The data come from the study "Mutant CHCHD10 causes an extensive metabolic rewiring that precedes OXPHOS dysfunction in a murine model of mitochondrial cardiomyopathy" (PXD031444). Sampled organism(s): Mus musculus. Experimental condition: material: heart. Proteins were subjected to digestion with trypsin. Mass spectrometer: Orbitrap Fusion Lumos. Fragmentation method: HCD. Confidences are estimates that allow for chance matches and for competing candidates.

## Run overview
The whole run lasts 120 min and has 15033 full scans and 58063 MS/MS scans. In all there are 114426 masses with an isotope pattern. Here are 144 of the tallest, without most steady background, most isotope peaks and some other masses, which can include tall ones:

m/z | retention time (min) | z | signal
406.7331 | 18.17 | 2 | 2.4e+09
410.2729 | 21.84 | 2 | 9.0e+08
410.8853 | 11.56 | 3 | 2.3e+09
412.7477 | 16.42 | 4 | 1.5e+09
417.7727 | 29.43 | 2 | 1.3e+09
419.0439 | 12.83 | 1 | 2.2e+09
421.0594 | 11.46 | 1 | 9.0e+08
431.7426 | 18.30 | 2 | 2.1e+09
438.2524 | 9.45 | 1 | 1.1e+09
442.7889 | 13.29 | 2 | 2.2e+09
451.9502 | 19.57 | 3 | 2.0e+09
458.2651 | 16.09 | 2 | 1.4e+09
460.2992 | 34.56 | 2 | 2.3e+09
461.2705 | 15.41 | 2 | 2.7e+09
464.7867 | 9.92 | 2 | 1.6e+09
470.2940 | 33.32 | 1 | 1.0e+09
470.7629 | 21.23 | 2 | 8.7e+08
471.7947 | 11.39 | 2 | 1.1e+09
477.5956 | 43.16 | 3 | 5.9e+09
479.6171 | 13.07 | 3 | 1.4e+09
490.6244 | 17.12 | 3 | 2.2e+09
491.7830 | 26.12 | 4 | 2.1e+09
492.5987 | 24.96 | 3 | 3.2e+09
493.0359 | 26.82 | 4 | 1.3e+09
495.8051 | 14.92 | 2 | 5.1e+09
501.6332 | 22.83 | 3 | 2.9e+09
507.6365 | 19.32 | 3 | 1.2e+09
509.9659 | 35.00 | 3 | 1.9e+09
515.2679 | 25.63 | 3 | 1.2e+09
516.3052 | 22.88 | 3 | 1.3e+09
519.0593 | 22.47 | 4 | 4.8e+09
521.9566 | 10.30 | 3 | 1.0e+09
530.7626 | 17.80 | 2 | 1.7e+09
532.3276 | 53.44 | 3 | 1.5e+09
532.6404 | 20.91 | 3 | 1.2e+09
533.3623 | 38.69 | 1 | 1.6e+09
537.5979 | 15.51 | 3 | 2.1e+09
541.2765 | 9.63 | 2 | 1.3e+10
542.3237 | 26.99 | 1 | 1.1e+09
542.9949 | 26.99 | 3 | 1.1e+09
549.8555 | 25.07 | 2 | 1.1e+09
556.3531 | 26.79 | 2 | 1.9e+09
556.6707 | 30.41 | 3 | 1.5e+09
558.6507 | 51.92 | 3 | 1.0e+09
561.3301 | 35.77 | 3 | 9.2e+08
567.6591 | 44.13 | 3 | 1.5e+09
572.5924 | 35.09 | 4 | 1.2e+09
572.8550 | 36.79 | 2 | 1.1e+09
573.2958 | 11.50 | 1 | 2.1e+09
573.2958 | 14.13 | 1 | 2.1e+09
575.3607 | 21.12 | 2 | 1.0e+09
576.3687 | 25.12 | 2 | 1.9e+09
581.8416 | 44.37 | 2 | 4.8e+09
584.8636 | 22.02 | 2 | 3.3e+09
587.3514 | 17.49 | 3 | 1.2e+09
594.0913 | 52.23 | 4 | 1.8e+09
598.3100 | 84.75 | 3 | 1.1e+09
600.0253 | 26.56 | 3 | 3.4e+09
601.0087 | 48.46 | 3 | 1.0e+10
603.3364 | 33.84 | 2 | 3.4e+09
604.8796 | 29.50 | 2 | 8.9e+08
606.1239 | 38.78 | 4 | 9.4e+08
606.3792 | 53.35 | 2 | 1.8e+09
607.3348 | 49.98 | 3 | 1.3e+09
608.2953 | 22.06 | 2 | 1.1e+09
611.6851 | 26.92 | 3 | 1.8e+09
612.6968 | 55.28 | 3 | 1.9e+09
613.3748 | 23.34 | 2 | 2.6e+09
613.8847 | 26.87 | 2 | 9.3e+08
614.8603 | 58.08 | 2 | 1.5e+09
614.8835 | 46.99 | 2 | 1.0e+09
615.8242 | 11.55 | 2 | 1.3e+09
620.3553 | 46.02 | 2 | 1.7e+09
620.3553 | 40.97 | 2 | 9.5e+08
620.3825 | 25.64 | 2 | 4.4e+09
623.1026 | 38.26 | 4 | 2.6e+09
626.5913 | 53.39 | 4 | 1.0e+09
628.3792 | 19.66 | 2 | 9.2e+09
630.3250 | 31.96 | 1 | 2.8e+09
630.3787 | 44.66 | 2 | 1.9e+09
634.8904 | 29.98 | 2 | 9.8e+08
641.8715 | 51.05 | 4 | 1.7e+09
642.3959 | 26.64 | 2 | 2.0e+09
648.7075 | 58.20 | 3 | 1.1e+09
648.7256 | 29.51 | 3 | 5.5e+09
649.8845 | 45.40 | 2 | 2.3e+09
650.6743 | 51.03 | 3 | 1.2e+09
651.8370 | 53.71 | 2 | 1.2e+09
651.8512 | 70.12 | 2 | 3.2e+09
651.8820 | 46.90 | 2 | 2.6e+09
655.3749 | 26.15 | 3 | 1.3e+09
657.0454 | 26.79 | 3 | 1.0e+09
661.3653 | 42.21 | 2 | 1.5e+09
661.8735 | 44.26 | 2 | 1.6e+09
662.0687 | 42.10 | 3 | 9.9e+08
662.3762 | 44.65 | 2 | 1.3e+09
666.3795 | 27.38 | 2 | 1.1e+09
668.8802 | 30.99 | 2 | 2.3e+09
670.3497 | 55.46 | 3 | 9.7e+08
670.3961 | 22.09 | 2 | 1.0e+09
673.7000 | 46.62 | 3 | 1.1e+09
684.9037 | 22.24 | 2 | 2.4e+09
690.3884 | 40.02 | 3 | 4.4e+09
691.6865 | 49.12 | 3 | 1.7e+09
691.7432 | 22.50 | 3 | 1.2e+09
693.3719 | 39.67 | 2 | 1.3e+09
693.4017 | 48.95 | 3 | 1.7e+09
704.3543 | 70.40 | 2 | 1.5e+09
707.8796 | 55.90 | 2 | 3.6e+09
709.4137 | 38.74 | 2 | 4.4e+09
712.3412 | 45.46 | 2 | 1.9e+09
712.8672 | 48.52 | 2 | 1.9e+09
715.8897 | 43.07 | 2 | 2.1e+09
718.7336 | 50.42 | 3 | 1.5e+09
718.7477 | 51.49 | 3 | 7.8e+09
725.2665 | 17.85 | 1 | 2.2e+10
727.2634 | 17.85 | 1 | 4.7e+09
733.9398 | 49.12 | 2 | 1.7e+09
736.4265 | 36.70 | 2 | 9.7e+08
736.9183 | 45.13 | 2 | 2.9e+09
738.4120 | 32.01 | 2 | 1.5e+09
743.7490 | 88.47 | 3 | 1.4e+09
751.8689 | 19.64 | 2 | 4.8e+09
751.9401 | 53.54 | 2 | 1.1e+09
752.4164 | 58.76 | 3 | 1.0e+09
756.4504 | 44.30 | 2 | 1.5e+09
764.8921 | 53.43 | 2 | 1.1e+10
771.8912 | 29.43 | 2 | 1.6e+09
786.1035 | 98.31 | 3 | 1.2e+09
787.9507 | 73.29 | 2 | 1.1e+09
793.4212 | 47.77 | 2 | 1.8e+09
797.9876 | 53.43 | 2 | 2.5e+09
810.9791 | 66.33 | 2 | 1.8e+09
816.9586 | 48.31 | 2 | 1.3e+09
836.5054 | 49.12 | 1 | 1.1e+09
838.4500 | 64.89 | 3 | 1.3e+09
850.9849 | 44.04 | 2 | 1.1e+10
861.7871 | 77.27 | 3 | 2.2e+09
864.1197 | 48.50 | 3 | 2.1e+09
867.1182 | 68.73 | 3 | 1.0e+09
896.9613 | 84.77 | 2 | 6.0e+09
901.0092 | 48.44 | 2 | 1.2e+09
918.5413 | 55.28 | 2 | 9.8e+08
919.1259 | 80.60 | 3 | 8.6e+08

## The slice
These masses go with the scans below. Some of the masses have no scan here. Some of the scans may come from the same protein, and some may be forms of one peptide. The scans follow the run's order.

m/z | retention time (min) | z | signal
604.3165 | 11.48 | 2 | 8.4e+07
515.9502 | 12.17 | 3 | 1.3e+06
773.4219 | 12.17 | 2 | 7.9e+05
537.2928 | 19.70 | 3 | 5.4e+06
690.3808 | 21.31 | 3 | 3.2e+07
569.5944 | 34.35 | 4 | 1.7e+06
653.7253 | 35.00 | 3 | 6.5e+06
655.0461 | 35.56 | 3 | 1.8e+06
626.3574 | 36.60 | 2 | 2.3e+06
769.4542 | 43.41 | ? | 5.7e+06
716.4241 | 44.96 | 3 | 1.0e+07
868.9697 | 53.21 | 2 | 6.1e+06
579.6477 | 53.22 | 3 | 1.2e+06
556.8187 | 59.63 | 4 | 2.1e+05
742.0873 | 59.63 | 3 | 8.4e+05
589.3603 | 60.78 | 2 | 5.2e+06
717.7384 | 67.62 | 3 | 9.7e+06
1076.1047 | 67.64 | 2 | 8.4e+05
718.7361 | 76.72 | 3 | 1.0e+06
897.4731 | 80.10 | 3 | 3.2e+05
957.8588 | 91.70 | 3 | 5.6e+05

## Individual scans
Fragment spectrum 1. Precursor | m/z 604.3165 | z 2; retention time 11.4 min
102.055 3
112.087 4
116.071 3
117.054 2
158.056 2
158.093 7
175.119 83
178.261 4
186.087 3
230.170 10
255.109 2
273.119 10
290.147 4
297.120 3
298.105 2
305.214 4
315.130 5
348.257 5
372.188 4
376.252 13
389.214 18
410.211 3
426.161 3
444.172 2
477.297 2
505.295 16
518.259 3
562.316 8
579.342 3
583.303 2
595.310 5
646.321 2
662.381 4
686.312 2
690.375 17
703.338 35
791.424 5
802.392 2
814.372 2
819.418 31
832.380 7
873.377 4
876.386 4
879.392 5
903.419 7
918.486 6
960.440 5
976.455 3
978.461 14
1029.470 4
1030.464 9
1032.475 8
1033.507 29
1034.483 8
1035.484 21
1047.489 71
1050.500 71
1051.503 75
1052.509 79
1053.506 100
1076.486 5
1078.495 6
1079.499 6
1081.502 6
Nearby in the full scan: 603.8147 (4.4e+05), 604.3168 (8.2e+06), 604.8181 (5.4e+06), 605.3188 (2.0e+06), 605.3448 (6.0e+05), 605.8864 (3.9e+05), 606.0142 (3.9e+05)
What each peak is: 175.12 [y1], 290.15 [y2], 389.21 [y3], 518.26 [y4], 646.32 [y5], 703.34 [y6], 832.38 [y7], 376.25 [b1], 505.30 [b2], 562.32 [b3], 690.38 [b4], 819.42 [b5], 918.49 [b6], 1033.51 [b7], 158.09 [y1-17], 273.12 [y2-17], 372.19 [y3-17], 686.31 [y6-17], 814.37 [y7-18], 802.39 [b5-17], 348.26 [a1], 477.30 [a2], 662.38 [a4], 791.42 [a5], 595.31 [prec-18(2+)], 297.12 [internal EGQ-18], 315.13 [internal EGQ], 444.17 [internal EGQE], 102.06 [E immonium], 112.09 [R-17 immonium], 305.21 [cleaved tag]
Likeliest peptide: (tmtpro)-AEGQEVDR (prob. 99%)
Protein: Caveolae-associated protein 4 (Cavin4, A2AMM0)

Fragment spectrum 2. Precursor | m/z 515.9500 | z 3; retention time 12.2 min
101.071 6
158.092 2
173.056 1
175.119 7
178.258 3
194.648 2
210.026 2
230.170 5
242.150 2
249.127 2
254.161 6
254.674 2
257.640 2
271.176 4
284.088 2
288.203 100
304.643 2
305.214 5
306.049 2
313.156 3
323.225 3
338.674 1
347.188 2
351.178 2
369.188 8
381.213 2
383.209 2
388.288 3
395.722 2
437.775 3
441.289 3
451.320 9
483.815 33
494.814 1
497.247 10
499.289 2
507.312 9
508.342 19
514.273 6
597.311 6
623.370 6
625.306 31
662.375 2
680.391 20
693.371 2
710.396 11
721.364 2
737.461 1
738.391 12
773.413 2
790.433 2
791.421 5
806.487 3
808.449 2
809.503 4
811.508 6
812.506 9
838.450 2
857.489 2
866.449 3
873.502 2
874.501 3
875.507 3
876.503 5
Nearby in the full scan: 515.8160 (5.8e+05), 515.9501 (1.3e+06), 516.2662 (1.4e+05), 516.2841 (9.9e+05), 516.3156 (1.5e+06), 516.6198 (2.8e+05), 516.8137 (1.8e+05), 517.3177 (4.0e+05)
What each peak is: 451.32 [y1], 508.34 [y2], 254.67 [y2(2+)], 623.37 [y3], 680.39 [y4], 808.45 [y5], 254.16 [b2], 369.19 [b3], 497.25 [b4], 249.13 [b4(2+)], 625.31 [b5], 313.16 [b5(2+)], 738.39 [b6], 866.45 [b7], 662.38 [y4-18], 790.43 [y5-18], 791.42 [y5-17], 395.72 [y5-18(2+)], 351.18 [b3-18], 304.64 [b5-17(2+)], 721.36 [b6-17], 597.31 [a5], 710.40 [a6], 838.45 [a7], 101.07 [Q immonium], 305.21 [cleaved tag]
Likeliest peptide: RPDQQLQGDGK(tmtpro) (prob. 99%)
Protein: SERPINE1 mRNA-binding protein 1 (Serbp1, Q9CY58)

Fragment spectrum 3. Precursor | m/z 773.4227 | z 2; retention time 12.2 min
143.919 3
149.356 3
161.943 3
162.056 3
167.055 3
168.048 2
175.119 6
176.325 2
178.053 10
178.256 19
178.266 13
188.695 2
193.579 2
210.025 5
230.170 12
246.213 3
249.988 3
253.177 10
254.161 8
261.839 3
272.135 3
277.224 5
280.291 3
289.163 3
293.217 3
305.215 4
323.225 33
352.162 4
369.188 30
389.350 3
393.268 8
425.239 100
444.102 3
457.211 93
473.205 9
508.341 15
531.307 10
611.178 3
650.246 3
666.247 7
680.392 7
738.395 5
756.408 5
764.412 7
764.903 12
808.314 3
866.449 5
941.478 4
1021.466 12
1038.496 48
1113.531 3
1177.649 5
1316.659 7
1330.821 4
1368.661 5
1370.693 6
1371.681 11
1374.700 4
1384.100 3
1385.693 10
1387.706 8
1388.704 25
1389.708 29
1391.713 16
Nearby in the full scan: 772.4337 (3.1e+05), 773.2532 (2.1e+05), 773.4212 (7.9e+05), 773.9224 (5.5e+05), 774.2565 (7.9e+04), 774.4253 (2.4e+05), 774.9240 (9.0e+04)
The same neutral mass as scan 2, in a different charge state and at about the same time. The peaks in common include scan 2's b2, b3, b6, b7, y2 and y4.
What each peak is: 508.34 [y2], 680.39 [y4], 1177.65 [y8], 254.16 [b2], 369.19 [b3], 738.40 [b6], 866.45 [b7], 1038.50 [b9], 352.16 [b3-17], 1021.47 [b9-17], 764.41 [prec-18(2+)], 764.90 [prec-17(2+)], 305.22 [cleaved tag]
Likeliest peptide: RPDQQLQGDGK(tmtpro) (prob. 99%)
Protein: SERPINE1 mRNA-binding protein 1 (Serbp1, Q9CY58)

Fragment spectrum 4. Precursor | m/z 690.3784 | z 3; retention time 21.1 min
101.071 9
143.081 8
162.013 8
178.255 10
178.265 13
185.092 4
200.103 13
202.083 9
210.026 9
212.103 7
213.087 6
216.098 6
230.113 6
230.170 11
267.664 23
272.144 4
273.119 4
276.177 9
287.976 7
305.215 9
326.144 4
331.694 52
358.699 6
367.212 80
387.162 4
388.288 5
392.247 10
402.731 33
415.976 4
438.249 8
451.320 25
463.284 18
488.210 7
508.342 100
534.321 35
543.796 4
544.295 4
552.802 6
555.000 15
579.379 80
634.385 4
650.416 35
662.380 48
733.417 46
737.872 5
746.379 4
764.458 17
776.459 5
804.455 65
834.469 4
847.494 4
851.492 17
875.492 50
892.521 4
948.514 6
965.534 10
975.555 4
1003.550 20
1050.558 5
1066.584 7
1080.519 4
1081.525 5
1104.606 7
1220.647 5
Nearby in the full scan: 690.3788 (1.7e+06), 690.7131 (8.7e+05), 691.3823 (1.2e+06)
What each peak is: 451.32 [y1], 508.34 [y2], 579.38 [y3], 650.42 [y4], 764.46 [y5], 851.49 [y6], 965.53 [y7], 1066.58 [y8], 392.25 [b1], 463.28 [b2], 534.32 [b3], 662.38 [b4], 733.42 [b5], 804.46 [b6], 875.49 [b7], 1003.55 [b8], 1104.61 [b9], 834.47 [y6-17], 948.51 [y7-17], 634.39 [a4], 776.46 [a6], 847.49 [a7], 975.56 [a8], 143.08 [internal AA], 200.10 [internal AQ], 202.08 [internal NS], 212.10 [internal QT-18], 216.10 [internal TN], 230.11 [internal QT], 273.12 [internal SNA], 387.16 [internal NSNA], 101.07 [Q immonium], 305.22 [cleaved tag]
Likeliest peptide: (tmtpro)-SAAQAAAQTNSNAAGK(tmtpro) (prob. 99%)
Protein: SERPINE1 mRNA-binding protein 1 (Serbp1, Q9CY58)

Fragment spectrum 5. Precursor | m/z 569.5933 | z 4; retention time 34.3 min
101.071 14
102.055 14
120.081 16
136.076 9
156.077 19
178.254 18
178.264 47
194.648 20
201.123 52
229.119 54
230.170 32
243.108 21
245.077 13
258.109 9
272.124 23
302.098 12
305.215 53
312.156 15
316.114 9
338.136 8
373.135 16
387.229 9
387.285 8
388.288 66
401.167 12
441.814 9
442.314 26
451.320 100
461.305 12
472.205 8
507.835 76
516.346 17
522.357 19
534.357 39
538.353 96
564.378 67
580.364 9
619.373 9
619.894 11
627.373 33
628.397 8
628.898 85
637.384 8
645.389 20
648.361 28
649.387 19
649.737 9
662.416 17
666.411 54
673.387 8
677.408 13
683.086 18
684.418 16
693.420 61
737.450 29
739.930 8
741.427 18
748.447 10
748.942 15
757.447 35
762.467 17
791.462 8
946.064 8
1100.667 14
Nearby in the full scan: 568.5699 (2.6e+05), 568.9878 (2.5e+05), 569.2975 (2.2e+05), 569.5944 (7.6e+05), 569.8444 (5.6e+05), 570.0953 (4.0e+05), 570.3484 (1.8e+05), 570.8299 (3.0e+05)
What each peak is: 451.32 [y1], 442.31 [y2(2+)], 507.84 [y3(2+)], 564.38 [y4(2+)], 628.90 [y5(2+)], 693.42 [y6(2+)], 757.45 [y7(2+)], 683.09 [y9(3+)], 229.12 [b2], 762.47 [b4], 619.89 [y5-18(2+)], 684.42 [y6-18(2+)], 748.45 [y7-18(2+)], 748.94 [y7-17(2+)], 312.16 [b3-18], 201.12 [a2], 258.11 [internal QE], 516.35 [internal TK(tmtpro)-18], 534.36 [internal TK(tmtpro)], 662.42 [internal TK(tmtpro)Q], 791.46 [internal ETK(tmtpro)Q], 101.07 [Q immonium], 102.06 [E immonium], 305.22 [cleaved tag]
Likeliest peptide: VETK(tmtpro)QEEIMK(tmtpro)K(tmtpro) (prob. 99%)
Protein: Caveolae-associated protein 4 (Cavin4, A2AMM0)

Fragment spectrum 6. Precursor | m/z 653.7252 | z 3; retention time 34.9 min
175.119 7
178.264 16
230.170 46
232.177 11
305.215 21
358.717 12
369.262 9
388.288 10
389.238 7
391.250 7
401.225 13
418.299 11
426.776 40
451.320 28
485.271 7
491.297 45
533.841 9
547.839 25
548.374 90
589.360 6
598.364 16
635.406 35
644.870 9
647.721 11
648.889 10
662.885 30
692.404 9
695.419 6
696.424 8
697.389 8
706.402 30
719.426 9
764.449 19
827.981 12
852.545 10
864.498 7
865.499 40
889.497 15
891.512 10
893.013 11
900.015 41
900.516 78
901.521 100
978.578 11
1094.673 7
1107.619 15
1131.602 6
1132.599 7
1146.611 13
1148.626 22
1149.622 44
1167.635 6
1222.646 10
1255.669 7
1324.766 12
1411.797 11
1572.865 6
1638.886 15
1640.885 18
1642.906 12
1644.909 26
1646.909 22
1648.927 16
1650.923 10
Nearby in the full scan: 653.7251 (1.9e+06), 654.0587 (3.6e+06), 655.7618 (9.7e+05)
What each peak is: 451.32 [y1], 548.37 [y2], 635.41 [y3], 764.45 [y4], 865.50 [y5], 978.58 [y6], 1107.62 [y7], 1222.65 [y8], 369.26 [b1(2+)], 852.55 [b2], 426.78 [b2(2+)], 491.30 [b3(2+)], 1094.67 [b4], 547.84 [b4(2+)], 598.36 [b5(2+)], 1324.77 [b6], 662.89 [b6(2+)], 1411.80 [b7], 706.40 [b7(2+)], 589.36 [b5-18(2+)], 697.39 [b7-18(2+)], 647.72 [prec-18(3+)], 305.22 [cleaved tag]
Likeliest peptide: (tmtpro)-K(tmtpro)DELTESPK(tmtpro) (prob. 99%)
Protein: SERPINE1 mRNA-binding protein 1 (Serbp1, Q9CY58)

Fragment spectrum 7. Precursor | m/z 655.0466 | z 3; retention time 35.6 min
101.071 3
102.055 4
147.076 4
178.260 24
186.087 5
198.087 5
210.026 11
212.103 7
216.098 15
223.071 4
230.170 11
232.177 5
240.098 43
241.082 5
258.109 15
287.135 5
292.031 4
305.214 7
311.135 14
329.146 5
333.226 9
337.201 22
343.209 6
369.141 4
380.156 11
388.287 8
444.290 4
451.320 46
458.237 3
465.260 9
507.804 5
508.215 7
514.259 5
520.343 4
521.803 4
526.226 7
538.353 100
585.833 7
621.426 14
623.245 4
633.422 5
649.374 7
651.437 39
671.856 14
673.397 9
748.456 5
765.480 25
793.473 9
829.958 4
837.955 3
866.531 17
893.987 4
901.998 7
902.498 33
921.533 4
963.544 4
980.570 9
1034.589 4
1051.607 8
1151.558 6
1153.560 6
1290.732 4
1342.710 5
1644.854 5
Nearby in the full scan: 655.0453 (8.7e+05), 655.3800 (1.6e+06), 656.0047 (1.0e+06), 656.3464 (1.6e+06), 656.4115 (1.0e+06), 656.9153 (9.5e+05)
What each peak is: 621.43 [y3], 793.47 [y5], 921.53 [y6], 1290.73 [y9], 673.40 [b3], 337.20 [b3(2+)], 465.26 [b5(2+)], 521.80 [b6(2+)], 585.83 [b7(2+)], 1342.71 [b9], 671.86 [b9(2+)], 649.37 [prec-17(3+)], 101.07 [Q immonium], 305.21 [cleaved tag]
Likeliest peptide: (tmtpro)-RPDQQLQGDGK(tmtpro)L (prob. 65%) / something unlisted (prob. 35%)
Protein: SERPINE1 mRNA-binding protein 1 (Serbp1, Q9CY58), if the peptide is right

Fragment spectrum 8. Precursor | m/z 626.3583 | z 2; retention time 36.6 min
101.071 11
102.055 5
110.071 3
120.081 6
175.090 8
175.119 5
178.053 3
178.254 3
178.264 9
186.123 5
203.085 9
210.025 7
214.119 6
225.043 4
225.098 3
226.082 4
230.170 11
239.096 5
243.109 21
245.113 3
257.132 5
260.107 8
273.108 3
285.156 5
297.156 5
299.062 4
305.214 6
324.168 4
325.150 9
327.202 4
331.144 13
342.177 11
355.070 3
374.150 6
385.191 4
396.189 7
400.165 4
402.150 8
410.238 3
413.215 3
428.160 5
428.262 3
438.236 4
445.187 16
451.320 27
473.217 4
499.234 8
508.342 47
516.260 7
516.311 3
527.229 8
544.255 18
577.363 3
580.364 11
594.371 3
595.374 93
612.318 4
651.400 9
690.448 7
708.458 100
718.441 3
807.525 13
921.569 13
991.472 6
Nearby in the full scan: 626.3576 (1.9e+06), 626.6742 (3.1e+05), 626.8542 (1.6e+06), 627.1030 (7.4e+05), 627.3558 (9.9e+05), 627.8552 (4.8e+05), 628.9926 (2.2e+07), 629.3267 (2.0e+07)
What each peak is: 451.32 [y1], 508.34 [y2], 595.37 [y3], 708.46 [y4], 807.53 [y5], 921.57 [y6], 203.09 [b2], 331.14 [b3], 445.19 [b4], 544.26 [b5], 577.36 [y3-18], 690.45 [y4-18], 516.31 [y7-18(2+)], 428.16 [b4-17], 527.23 [b5-17], 175.09 [a2], 516.26 [a5], 186.12 [internal NV-28], 214.12 [internal NV], 243.11 [internal QN], 260.11 [internal MQ], 327.20 [internal NVL], 342.18 [internal QNV], 374.15 [internal MQN], 473.22 [internal MQNV], 101.07 [Q immonium], 305.21 [cleaved tag]
Likeliest peptide: AMQNVLSGK(tmtpro) (prob. 99%)
Protein: NADH dehydrogenase [ubiquinone] 1 alpha subcomplex subunit 2 (Ndufa2, Q9CQ75)

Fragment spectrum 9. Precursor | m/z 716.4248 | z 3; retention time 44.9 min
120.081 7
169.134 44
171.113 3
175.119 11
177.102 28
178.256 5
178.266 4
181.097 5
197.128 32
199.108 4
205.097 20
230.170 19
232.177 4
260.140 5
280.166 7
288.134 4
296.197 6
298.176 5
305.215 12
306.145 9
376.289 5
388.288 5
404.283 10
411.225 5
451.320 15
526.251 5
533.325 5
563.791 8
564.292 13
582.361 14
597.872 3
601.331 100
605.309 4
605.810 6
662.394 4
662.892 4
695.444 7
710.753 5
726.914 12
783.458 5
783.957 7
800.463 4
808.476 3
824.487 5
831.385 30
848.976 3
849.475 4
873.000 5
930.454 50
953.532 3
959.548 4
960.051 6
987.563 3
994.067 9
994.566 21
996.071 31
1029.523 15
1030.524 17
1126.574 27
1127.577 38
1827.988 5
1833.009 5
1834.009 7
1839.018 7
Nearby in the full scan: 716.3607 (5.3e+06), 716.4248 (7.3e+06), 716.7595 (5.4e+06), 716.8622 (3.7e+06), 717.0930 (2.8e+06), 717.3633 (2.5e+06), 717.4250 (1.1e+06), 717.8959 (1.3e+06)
What each peak is: 451.32 [y1], 582.36 [y2], 695.44 [y3], 824.49 [y4], 953.53 [y5], 404.28 [b1], 533.33 [b2], 597.87 [b5(2+)], 662.39 [b6(2+)], 726.91 [b7(2+)], 783.46 [b8(2+)], 848.98 [b9(2+)], 376.29 [a1], 710.75 [prec-17(3+)], 305.22 [cleaved tag], 662.89 [b6(2+) 13C], 783.96 [b8(2+) 13C], 849.48 [b9(2+) 13C]
Likeliest peptide: (tmtpro)-VETK(tmtpro)QEEIMK(tmtpro) (prob. 90%)
Protein: Caveolae-associated protein 4 (Cavin4, A2AMM0)

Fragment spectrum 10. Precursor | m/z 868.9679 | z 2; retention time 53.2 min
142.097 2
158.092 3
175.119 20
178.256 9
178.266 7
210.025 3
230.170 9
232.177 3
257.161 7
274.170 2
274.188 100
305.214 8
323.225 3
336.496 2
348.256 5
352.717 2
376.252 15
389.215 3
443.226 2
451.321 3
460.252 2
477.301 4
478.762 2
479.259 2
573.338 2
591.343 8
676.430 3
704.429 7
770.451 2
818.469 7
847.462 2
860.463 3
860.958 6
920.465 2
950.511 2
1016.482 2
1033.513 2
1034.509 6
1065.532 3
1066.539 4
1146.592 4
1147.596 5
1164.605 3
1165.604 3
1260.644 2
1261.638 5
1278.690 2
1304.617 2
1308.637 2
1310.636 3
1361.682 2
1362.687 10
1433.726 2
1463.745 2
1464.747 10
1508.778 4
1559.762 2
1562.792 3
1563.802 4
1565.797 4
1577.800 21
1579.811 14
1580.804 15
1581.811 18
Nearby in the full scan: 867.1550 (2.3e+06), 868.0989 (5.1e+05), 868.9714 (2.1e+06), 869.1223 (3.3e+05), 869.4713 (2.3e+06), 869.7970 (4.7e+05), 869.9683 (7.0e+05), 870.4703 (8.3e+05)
What each peak is: 175.12 [y1], 274.19 [y2], 389.22 [y3], 460.25 [y4], 573.34 [y5], 1033.51 [y9], 1146.59 [y10], 1260.64 [y11], 1361.68 [y12], 376.25 [b1], 477.30 [b2], 591.34 [b3], 704.43 [b4], 818.47 [b5], 1065.53 [b7], 1164.61 [b8], 1463.75 [b11], 158.09 [y1-17], 257.16 [y2-17], 443.23 [y4-17], 1016.48 [y9-17], 348.26 [a1], 676.43 [a4], 860.46 [prec-17(2+)], 305.21 [cleaved tag], 860.96 [prec-17(2+) 13C], 1066.54 [b7 13C], 1147.60 [y10 13C], 1165.60 [b8 13C]
Likeliest peptide: (tmtpro)-ATNLNC(cam)SVIADVR (prob. 99%)
Protein: Large ribosomal subunit protein mL53 (Mrpl53, Q9D1H8)

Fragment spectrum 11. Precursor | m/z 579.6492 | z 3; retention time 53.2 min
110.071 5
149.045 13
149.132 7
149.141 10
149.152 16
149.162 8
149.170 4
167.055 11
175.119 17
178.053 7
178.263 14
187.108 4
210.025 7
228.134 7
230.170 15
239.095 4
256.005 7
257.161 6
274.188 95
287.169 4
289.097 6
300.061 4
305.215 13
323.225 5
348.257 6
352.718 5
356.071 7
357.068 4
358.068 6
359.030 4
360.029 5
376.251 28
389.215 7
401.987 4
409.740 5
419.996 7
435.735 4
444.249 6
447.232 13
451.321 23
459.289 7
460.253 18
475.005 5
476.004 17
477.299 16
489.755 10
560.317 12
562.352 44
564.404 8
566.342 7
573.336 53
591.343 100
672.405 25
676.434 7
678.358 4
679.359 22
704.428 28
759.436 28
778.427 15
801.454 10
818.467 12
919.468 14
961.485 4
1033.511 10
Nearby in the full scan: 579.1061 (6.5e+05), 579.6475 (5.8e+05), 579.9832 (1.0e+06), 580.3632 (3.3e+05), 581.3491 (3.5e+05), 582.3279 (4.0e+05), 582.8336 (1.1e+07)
Same neutral mass as scan 10, in a different charge state and at about the same time. The peaks in common include that scan's b4, b5, y1, y2, y3, y4, y5 and y9.
What each peak is: 175.12 [y1], 274.19 [y2], 389.22 [y3], 460.25 [y4], 573.34 [y5], 287.17 [y5(2+)], 672.41 [y6], 759.44 [y7], 919.47 [y8], 1033.51 [y9], 376.25 [b1], 477.30 [b2], 591.34 [b3], 704.43 [b4], 818.47 [b5], 257.16 [y2-17], 459.29 [b2-18], 348.26 [a1], 676.43 [a4], 187.11 [internal SV], 228.13 [internal NL], 305.22 [cleaved tag]
Likeliest peptide: (tmtpro)-ATNLNC(cam)SVIADVR (prob. 99%)
Protein: Large ribosomal subunit protein mL53 (Mrpl53, Q9D1H8)

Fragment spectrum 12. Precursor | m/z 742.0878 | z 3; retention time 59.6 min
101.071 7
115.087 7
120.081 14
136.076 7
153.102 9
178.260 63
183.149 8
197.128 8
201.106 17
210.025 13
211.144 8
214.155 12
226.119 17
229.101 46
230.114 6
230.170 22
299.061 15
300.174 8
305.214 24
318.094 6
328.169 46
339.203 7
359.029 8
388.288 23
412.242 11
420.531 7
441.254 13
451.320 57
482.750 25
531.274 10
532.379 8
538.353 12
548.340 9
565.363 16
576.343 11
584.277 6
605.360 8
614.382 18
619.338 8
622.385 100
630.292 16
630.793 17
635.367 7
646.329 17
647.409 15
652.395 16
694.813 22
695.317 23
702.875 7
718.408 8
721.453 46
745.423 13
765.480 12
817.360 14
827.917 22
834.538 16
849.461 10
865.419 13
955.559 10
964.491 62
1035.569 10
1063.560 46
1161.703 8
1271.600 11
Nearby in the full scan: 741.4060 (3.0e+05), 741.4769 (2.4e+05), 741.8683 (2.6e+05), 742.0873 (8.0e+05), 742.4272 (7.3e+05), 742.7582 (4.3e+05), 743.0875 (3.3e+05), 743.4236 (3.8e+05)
What each peak is: 451.32 [y1], 565.36 [y2], 622.39 [y3], 721.45 [y4], 834.54 [y5], 1161.70 [y8], 532.38 [b2], 647.41 [b3], 849.46 [b5], 964.49 [b6], 482.75 [b6(2+)], 1063.56 [b7], 646.33 [b9(2+)], 548.34 [y2-17], 605.36 [y3-17], 1035.57 [a7], 318.09 [internal DSD], 328.17 [internal VPM], 441.25 [internal PMVL], 635.37 [internal K(tmtpro)DS], 305.21 [cleaved tag]
Likeliest peptide: VK(tmtpro)DSDDVPMVLVGNK(tmtpro) (prob. 99%)
Protein: GTPase NRas (Nras, P08556) (or a close relative)

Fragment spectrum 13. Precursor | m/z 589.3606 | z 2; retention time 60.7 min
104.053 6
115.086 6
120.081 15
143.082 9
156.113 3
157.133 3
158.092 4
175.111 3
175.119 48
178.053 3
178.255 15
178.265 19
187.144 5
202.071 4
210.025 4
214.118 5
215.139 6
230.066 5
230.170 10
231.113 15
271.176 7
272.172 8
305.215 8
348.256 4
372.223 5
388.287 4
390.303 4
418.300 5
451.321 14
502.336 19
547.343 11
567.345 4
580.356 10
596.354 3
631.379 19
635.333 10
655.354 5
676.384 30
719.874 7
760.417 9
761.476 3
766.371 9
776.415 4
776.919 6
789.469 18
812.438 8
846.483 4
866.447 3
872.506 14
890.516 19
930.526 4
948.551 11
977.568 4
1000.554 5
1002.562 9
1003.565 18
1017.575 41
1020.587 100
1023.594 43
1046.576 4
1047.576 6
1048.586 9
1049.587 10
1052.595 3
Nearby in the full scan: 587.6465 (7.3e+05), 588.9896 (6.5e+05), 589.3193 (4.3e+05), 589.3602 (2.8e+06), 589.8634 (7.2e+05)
What each peak is: 175.12 [y1], 502.34 [y4], 631.38 [y5], 760.42 [y6], 418.30 [b1], 547.34 [b2], 676.38 [b3], 789.47 [b4], 890.52 [b5], 158.09 [y1-17], 271.18 [y2-17], 372.22 [y3-17], 872.51 [b5-18], 390.30 [a1], 761.48 [a4], 580.36 [prec-18(2+)], 305.22 [cleaved tag]
Likeliest peptide: (tmtpro)-LEELTLR (prob. 99%)
Protein: Hypoxia up-regulated protein 1 (Hyou1, Q9JKR6)

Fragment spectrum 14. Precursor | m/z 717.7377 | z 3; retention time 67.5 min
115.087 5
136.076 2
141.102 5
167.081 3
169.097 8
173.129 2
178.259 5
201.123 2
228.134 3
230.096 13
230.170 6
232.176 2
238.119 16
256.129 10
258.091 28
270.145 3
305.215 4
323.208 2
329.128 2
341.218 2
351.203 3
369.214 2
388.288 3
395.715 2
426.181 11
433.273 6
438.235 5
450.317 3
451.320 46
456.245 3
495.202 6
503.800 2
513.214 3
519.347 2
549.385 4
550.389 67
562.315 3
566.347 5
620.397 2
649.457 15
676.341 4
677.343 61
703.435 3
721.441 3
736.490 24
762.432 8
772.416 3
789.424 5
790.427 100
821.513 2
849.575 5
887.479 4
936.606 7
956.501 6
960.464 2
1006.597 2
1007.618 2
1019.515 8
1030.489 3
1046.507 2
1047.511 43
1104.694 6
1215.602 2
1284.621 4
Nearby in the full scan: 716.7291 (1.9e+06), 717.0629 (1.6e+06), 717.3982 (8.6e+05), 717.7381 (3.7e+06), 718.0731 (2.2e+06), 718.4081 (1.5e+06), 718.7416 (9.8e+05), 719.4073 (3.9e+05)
What each peak is: 451.32 [y1], 550.39 [y2], 649.46 [y3], 736.49 [y4], 849.58 [y5], 936.61 [y6], 1104.69 [y8], 433.27 [b1], 562.32 [b2], 677.34 [b3], 790.43 [b4], 887.48 [b5], 1047.51 [b6], 1215.60 [b8], 772.42 [b4-18], 1030.49 [b6-17], 1284.62 [b9-18], 762.43 [a4], 1019.52 [a6], 141.10 [internal PA-28], 169.10 [internal PA], 173.13 [internal SL-28], 201.12 [internal SL], 230.10 [internal PC(cam)-28], 238.12 [internal PAS-18], 256.13 [internal PAS], 258.09 [internal PC(cam)], 329.13 [internal C(cam)PA], 369.21 [internal PASL], 426.18 [internal PC(cam)PA], 456.25 [internal PASLS], 513.21 [internal PC(cam)PAS], 305.22 [cleaved tag]
Likeliest peptide: (tmtpro)-QEDIPC(cam)PASLSVVK(tmtpro) (prob. 99%)
Protein: Caveolae-associated protein 4 (Cavin4, A2AMM0)

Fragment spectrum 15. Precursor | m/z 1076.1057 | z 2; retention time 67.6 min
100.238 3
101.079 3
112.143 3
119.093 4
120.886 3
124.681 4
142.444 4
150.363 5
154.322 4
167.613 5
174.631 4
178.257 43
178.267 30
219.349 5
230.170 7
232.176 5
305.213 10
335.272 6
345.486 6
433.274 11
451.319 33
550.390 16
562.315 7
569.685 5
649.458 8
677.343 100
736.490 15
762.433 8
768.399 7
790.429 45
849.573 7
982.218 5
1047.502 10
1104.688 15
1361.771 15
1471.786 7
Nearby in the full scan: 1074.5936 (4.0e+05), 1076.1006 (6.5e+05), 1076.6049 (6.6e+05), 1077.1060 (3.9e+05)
The same neutral mass as scan 14, at another charge and at about the same time. The peaks in common include that scan's b4, b6, y1, y2, y3, y4, y5 and y8.
What each peak is: 451.32 [y1], 550.39 [y2], 649.46 [y3], 736.49 [y4], 849.57 [y5], 1104.69 [y8], 1361.77 [y10], 433.27 [b1], 562.32 [b2], 677.34 [b3], 790.43 [b4], 1047.50 [b6], 762.43 [a4], 305.21 [cleaved tag]
Likeliest peptide: (tmtpro)-QEDIPC(cam)PASLSVVK(tmtpro) (prob. 99%)
Protein: Caveolae-associated protein 4 (Cavin4, A2AMM0)

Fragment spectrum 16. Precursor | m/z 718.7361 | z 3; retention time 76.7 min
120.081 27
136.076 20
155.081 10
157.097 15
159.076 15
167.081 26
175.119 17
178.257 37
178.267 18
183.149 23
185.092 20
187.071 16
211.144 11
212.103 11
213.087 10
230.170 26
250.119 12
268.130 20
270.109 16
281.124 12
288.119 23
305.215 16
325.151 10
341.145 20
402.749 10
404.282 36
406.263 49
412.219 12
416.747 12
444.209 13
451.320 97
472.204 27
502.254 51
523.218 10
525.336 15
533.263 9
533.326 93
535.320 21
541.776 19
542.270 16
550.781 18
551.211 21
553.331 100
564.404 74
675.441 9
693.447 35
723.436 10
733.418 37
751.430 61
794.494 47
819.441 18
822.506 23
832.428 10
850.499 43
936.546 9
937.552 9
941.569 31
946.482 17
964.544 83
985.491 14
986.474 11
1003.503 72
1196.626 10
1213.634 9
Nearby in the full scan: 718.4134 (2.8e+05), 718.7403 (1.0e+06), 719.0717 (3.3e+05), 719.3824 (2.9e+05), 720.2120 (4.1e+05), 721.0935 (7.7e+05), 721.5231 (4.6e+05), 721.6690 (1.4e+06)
What each peak is: 451.32 [y1], 564.40 [y2], 693.45 [y3], 794.49 [y4], 941.57 [y5], 404.28 [b1], 533.33 [b2], 946.48 [b6], 1003.50 [b7], 1213.63 [b9], 675.44 [y3-18], 985.49 [b7-18], 986.47 [b7-17], 120.08 [F immonium], 305.22 [cleaved tag]
Likeliest peptide: (tmtpro)-VEPSDNGPLFTELK(tmtpro) (prob. 99%)
Protein: Serine/threonine-protein kinase VRK1 (Vrk1, Q80X41)

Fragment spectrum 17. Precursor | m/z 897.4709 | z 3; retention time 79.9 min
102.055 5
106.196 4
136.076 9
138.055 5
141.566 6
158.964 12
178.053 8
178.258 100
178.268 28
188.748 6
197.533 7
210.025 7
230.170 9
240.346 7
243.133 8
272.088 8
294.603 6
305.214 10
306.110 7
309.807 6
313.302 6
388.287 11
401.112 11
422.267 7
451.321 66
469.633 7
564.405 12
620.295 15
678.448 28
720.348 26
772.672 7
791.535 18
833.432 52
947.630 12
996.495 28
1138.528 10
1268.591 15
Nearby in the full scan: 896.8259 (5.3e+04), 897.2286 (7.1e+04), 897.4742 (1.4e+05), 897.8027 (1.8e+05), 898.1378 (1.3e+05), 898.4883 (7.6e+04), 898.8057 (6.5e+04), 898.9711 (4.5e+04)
What each peak is: -
Likeliest peptide: none found

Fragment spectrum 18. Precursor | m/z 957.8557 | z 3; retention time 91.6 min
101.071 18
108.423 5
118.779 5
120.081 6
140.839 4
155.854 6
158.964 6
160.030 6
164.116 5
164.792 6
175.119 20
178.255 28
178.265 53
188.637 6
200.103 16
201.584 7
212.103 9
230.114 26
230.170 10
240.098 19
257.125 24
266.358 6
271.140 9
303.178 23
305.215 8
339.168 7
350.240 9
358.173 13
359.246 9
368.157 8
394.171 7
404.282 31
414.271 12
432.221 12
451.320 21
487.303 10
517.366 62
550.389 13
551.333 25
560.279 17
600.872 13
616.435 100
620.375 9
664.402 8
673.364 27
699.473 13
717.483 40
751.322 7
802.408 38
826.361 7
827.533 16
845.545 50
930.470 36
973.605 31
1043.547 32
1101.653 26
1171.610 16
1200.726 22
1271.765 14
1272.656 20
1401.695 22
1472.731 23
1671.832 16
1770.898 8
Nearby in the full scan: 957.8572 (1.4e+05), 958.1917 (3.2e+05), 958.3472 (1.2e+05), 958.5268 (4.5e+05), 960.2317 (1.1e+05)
What each peak is: 175.12 [y1], 303.18 [y2], 432.22 [y3], 560.28 [y4], 673.36 [y5], 802.41 [y6], 930.47 [y7], 1043.55 [y8], 1171.61 [y9], 1272.66 [y10], 1401.70 [y11], 1472.73 [y12], 1671.83 [y14], 1770.90 [y15], 404.28 [b1], 517.37 [b2], 616.44 [b3], 717.48 [b4], 845.55 [b5], 973.61 [b6], 1101.65 [b7], 1200.73 [b8], 1271.77 [b9], 699.47 [b4-18], 827.53 [b5-18], 200.10 [internal AQ], 212.10 [internal TQ-18], 230.11 [internal TQ], 257.13 [internal QQ], 271.14 [internal AQA], 358.17 [internal TQQ], 101.07 [Q immonium], 305.22 [cleaved tag]
Likeliest peptide: (tmtpro)-VLVTQQQVAQAETQLQELQEQR (prob. 99%)
Protein: E3 ubiquitin-protein ligase TRIM65 (Trim65, Q8BFW4)

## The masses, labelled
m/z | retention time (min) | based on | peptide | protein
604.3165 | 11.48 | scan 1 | (tmtpro)-AEGQEVDR | Cavin4
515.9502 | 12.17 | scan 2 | RPDQQLQGDGK(tmtpro) | Serbp1
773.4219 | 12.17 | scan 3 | RPDQQLQGDGK(tmtpro) | Serbp1
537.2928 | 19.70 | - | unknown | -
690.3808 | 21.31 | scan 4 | (tmtpro)-SAAQAAAQTNSNAAGK(tmtpro) | Serbp1
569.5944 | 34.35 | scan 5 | VETK(tmtpro)QEEIMK(tmtpro)K(tmtpro) | Cavin4
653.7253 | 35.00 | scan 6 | (tmtpro)-K(tmtpro)DELTESPK(tmtpro) | Serbp1
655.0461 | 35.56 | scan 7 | (tmtpro)-RPDQQLQGDGK(tmtpro)L (uncertain) | Serbp1, if the peptide is right
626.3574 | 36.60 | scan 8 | AMQNVLSGK(tmtpro) | Ndufa2
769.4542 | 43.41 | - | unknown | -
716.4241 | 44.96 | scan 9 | (tmtpro)-VETK(tmtpro)QEEIMK(tmtpro) | Cavin4
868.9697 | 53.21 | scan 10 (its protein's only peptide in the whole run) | (tmtpro)-ATNLNC(cam)SVIADVR | Mrpl53 (rests on one peptide)
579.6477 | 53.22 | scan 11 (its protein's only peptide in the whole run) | (tmtpro)-ATNLNC(cam)SVIADVR | Mrpl53 (rests on one peptide)
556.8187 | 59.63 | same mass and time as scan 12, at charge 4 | VK(tmtpro)DSDDVPMVLVGNK(tmtpro) | Nras (or a close relative)
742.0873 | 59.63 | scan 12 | VK(tmtpro)DSDDVPMVLVGNK(tmtpro) | Nras (or a close relative)
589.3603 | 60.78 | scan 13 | (tmtpro)-LEELTLR | Hyou1
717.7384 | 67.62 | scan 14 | (tmtpro)-QEDIPC(cam)PASLSVVK(tmtpro) | Cavin4
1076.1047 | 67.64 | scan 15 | (tmtpro)-QEDIPC(cam)PASLSVVK(tmtpro) | Cavin4
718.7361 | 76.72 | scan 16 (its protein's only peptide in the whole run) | (tmtpro)-VEPSDNGPLFTELK(tmtpro) | Vrk1 (rests on one peptide)
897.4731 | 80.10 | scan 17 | unknown | -
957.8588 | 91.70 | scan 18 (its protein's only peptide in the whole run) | (tmtpro)-VLVTQQQVAQAETQLQELQEQR | Trim65 (rests on one peptide)

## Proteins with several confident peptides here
- Scans 1, 5, 9, 14 and 15: 4 peptides of Caveolae-associated protein 4 (Cavin4, A2AMM0). These scans cover residues 117-127, 136-149 and 281-288 of its 362 residues.
- Scans 2, 3, 4 and 6: 3 peptides of SERPINE1 mRNA-binding protein 1 (Serbp1, Q9CY58). These scans cover residues 53-68, 112-122 and 228-236 of its 407 residues. Scan 7 may belong here too.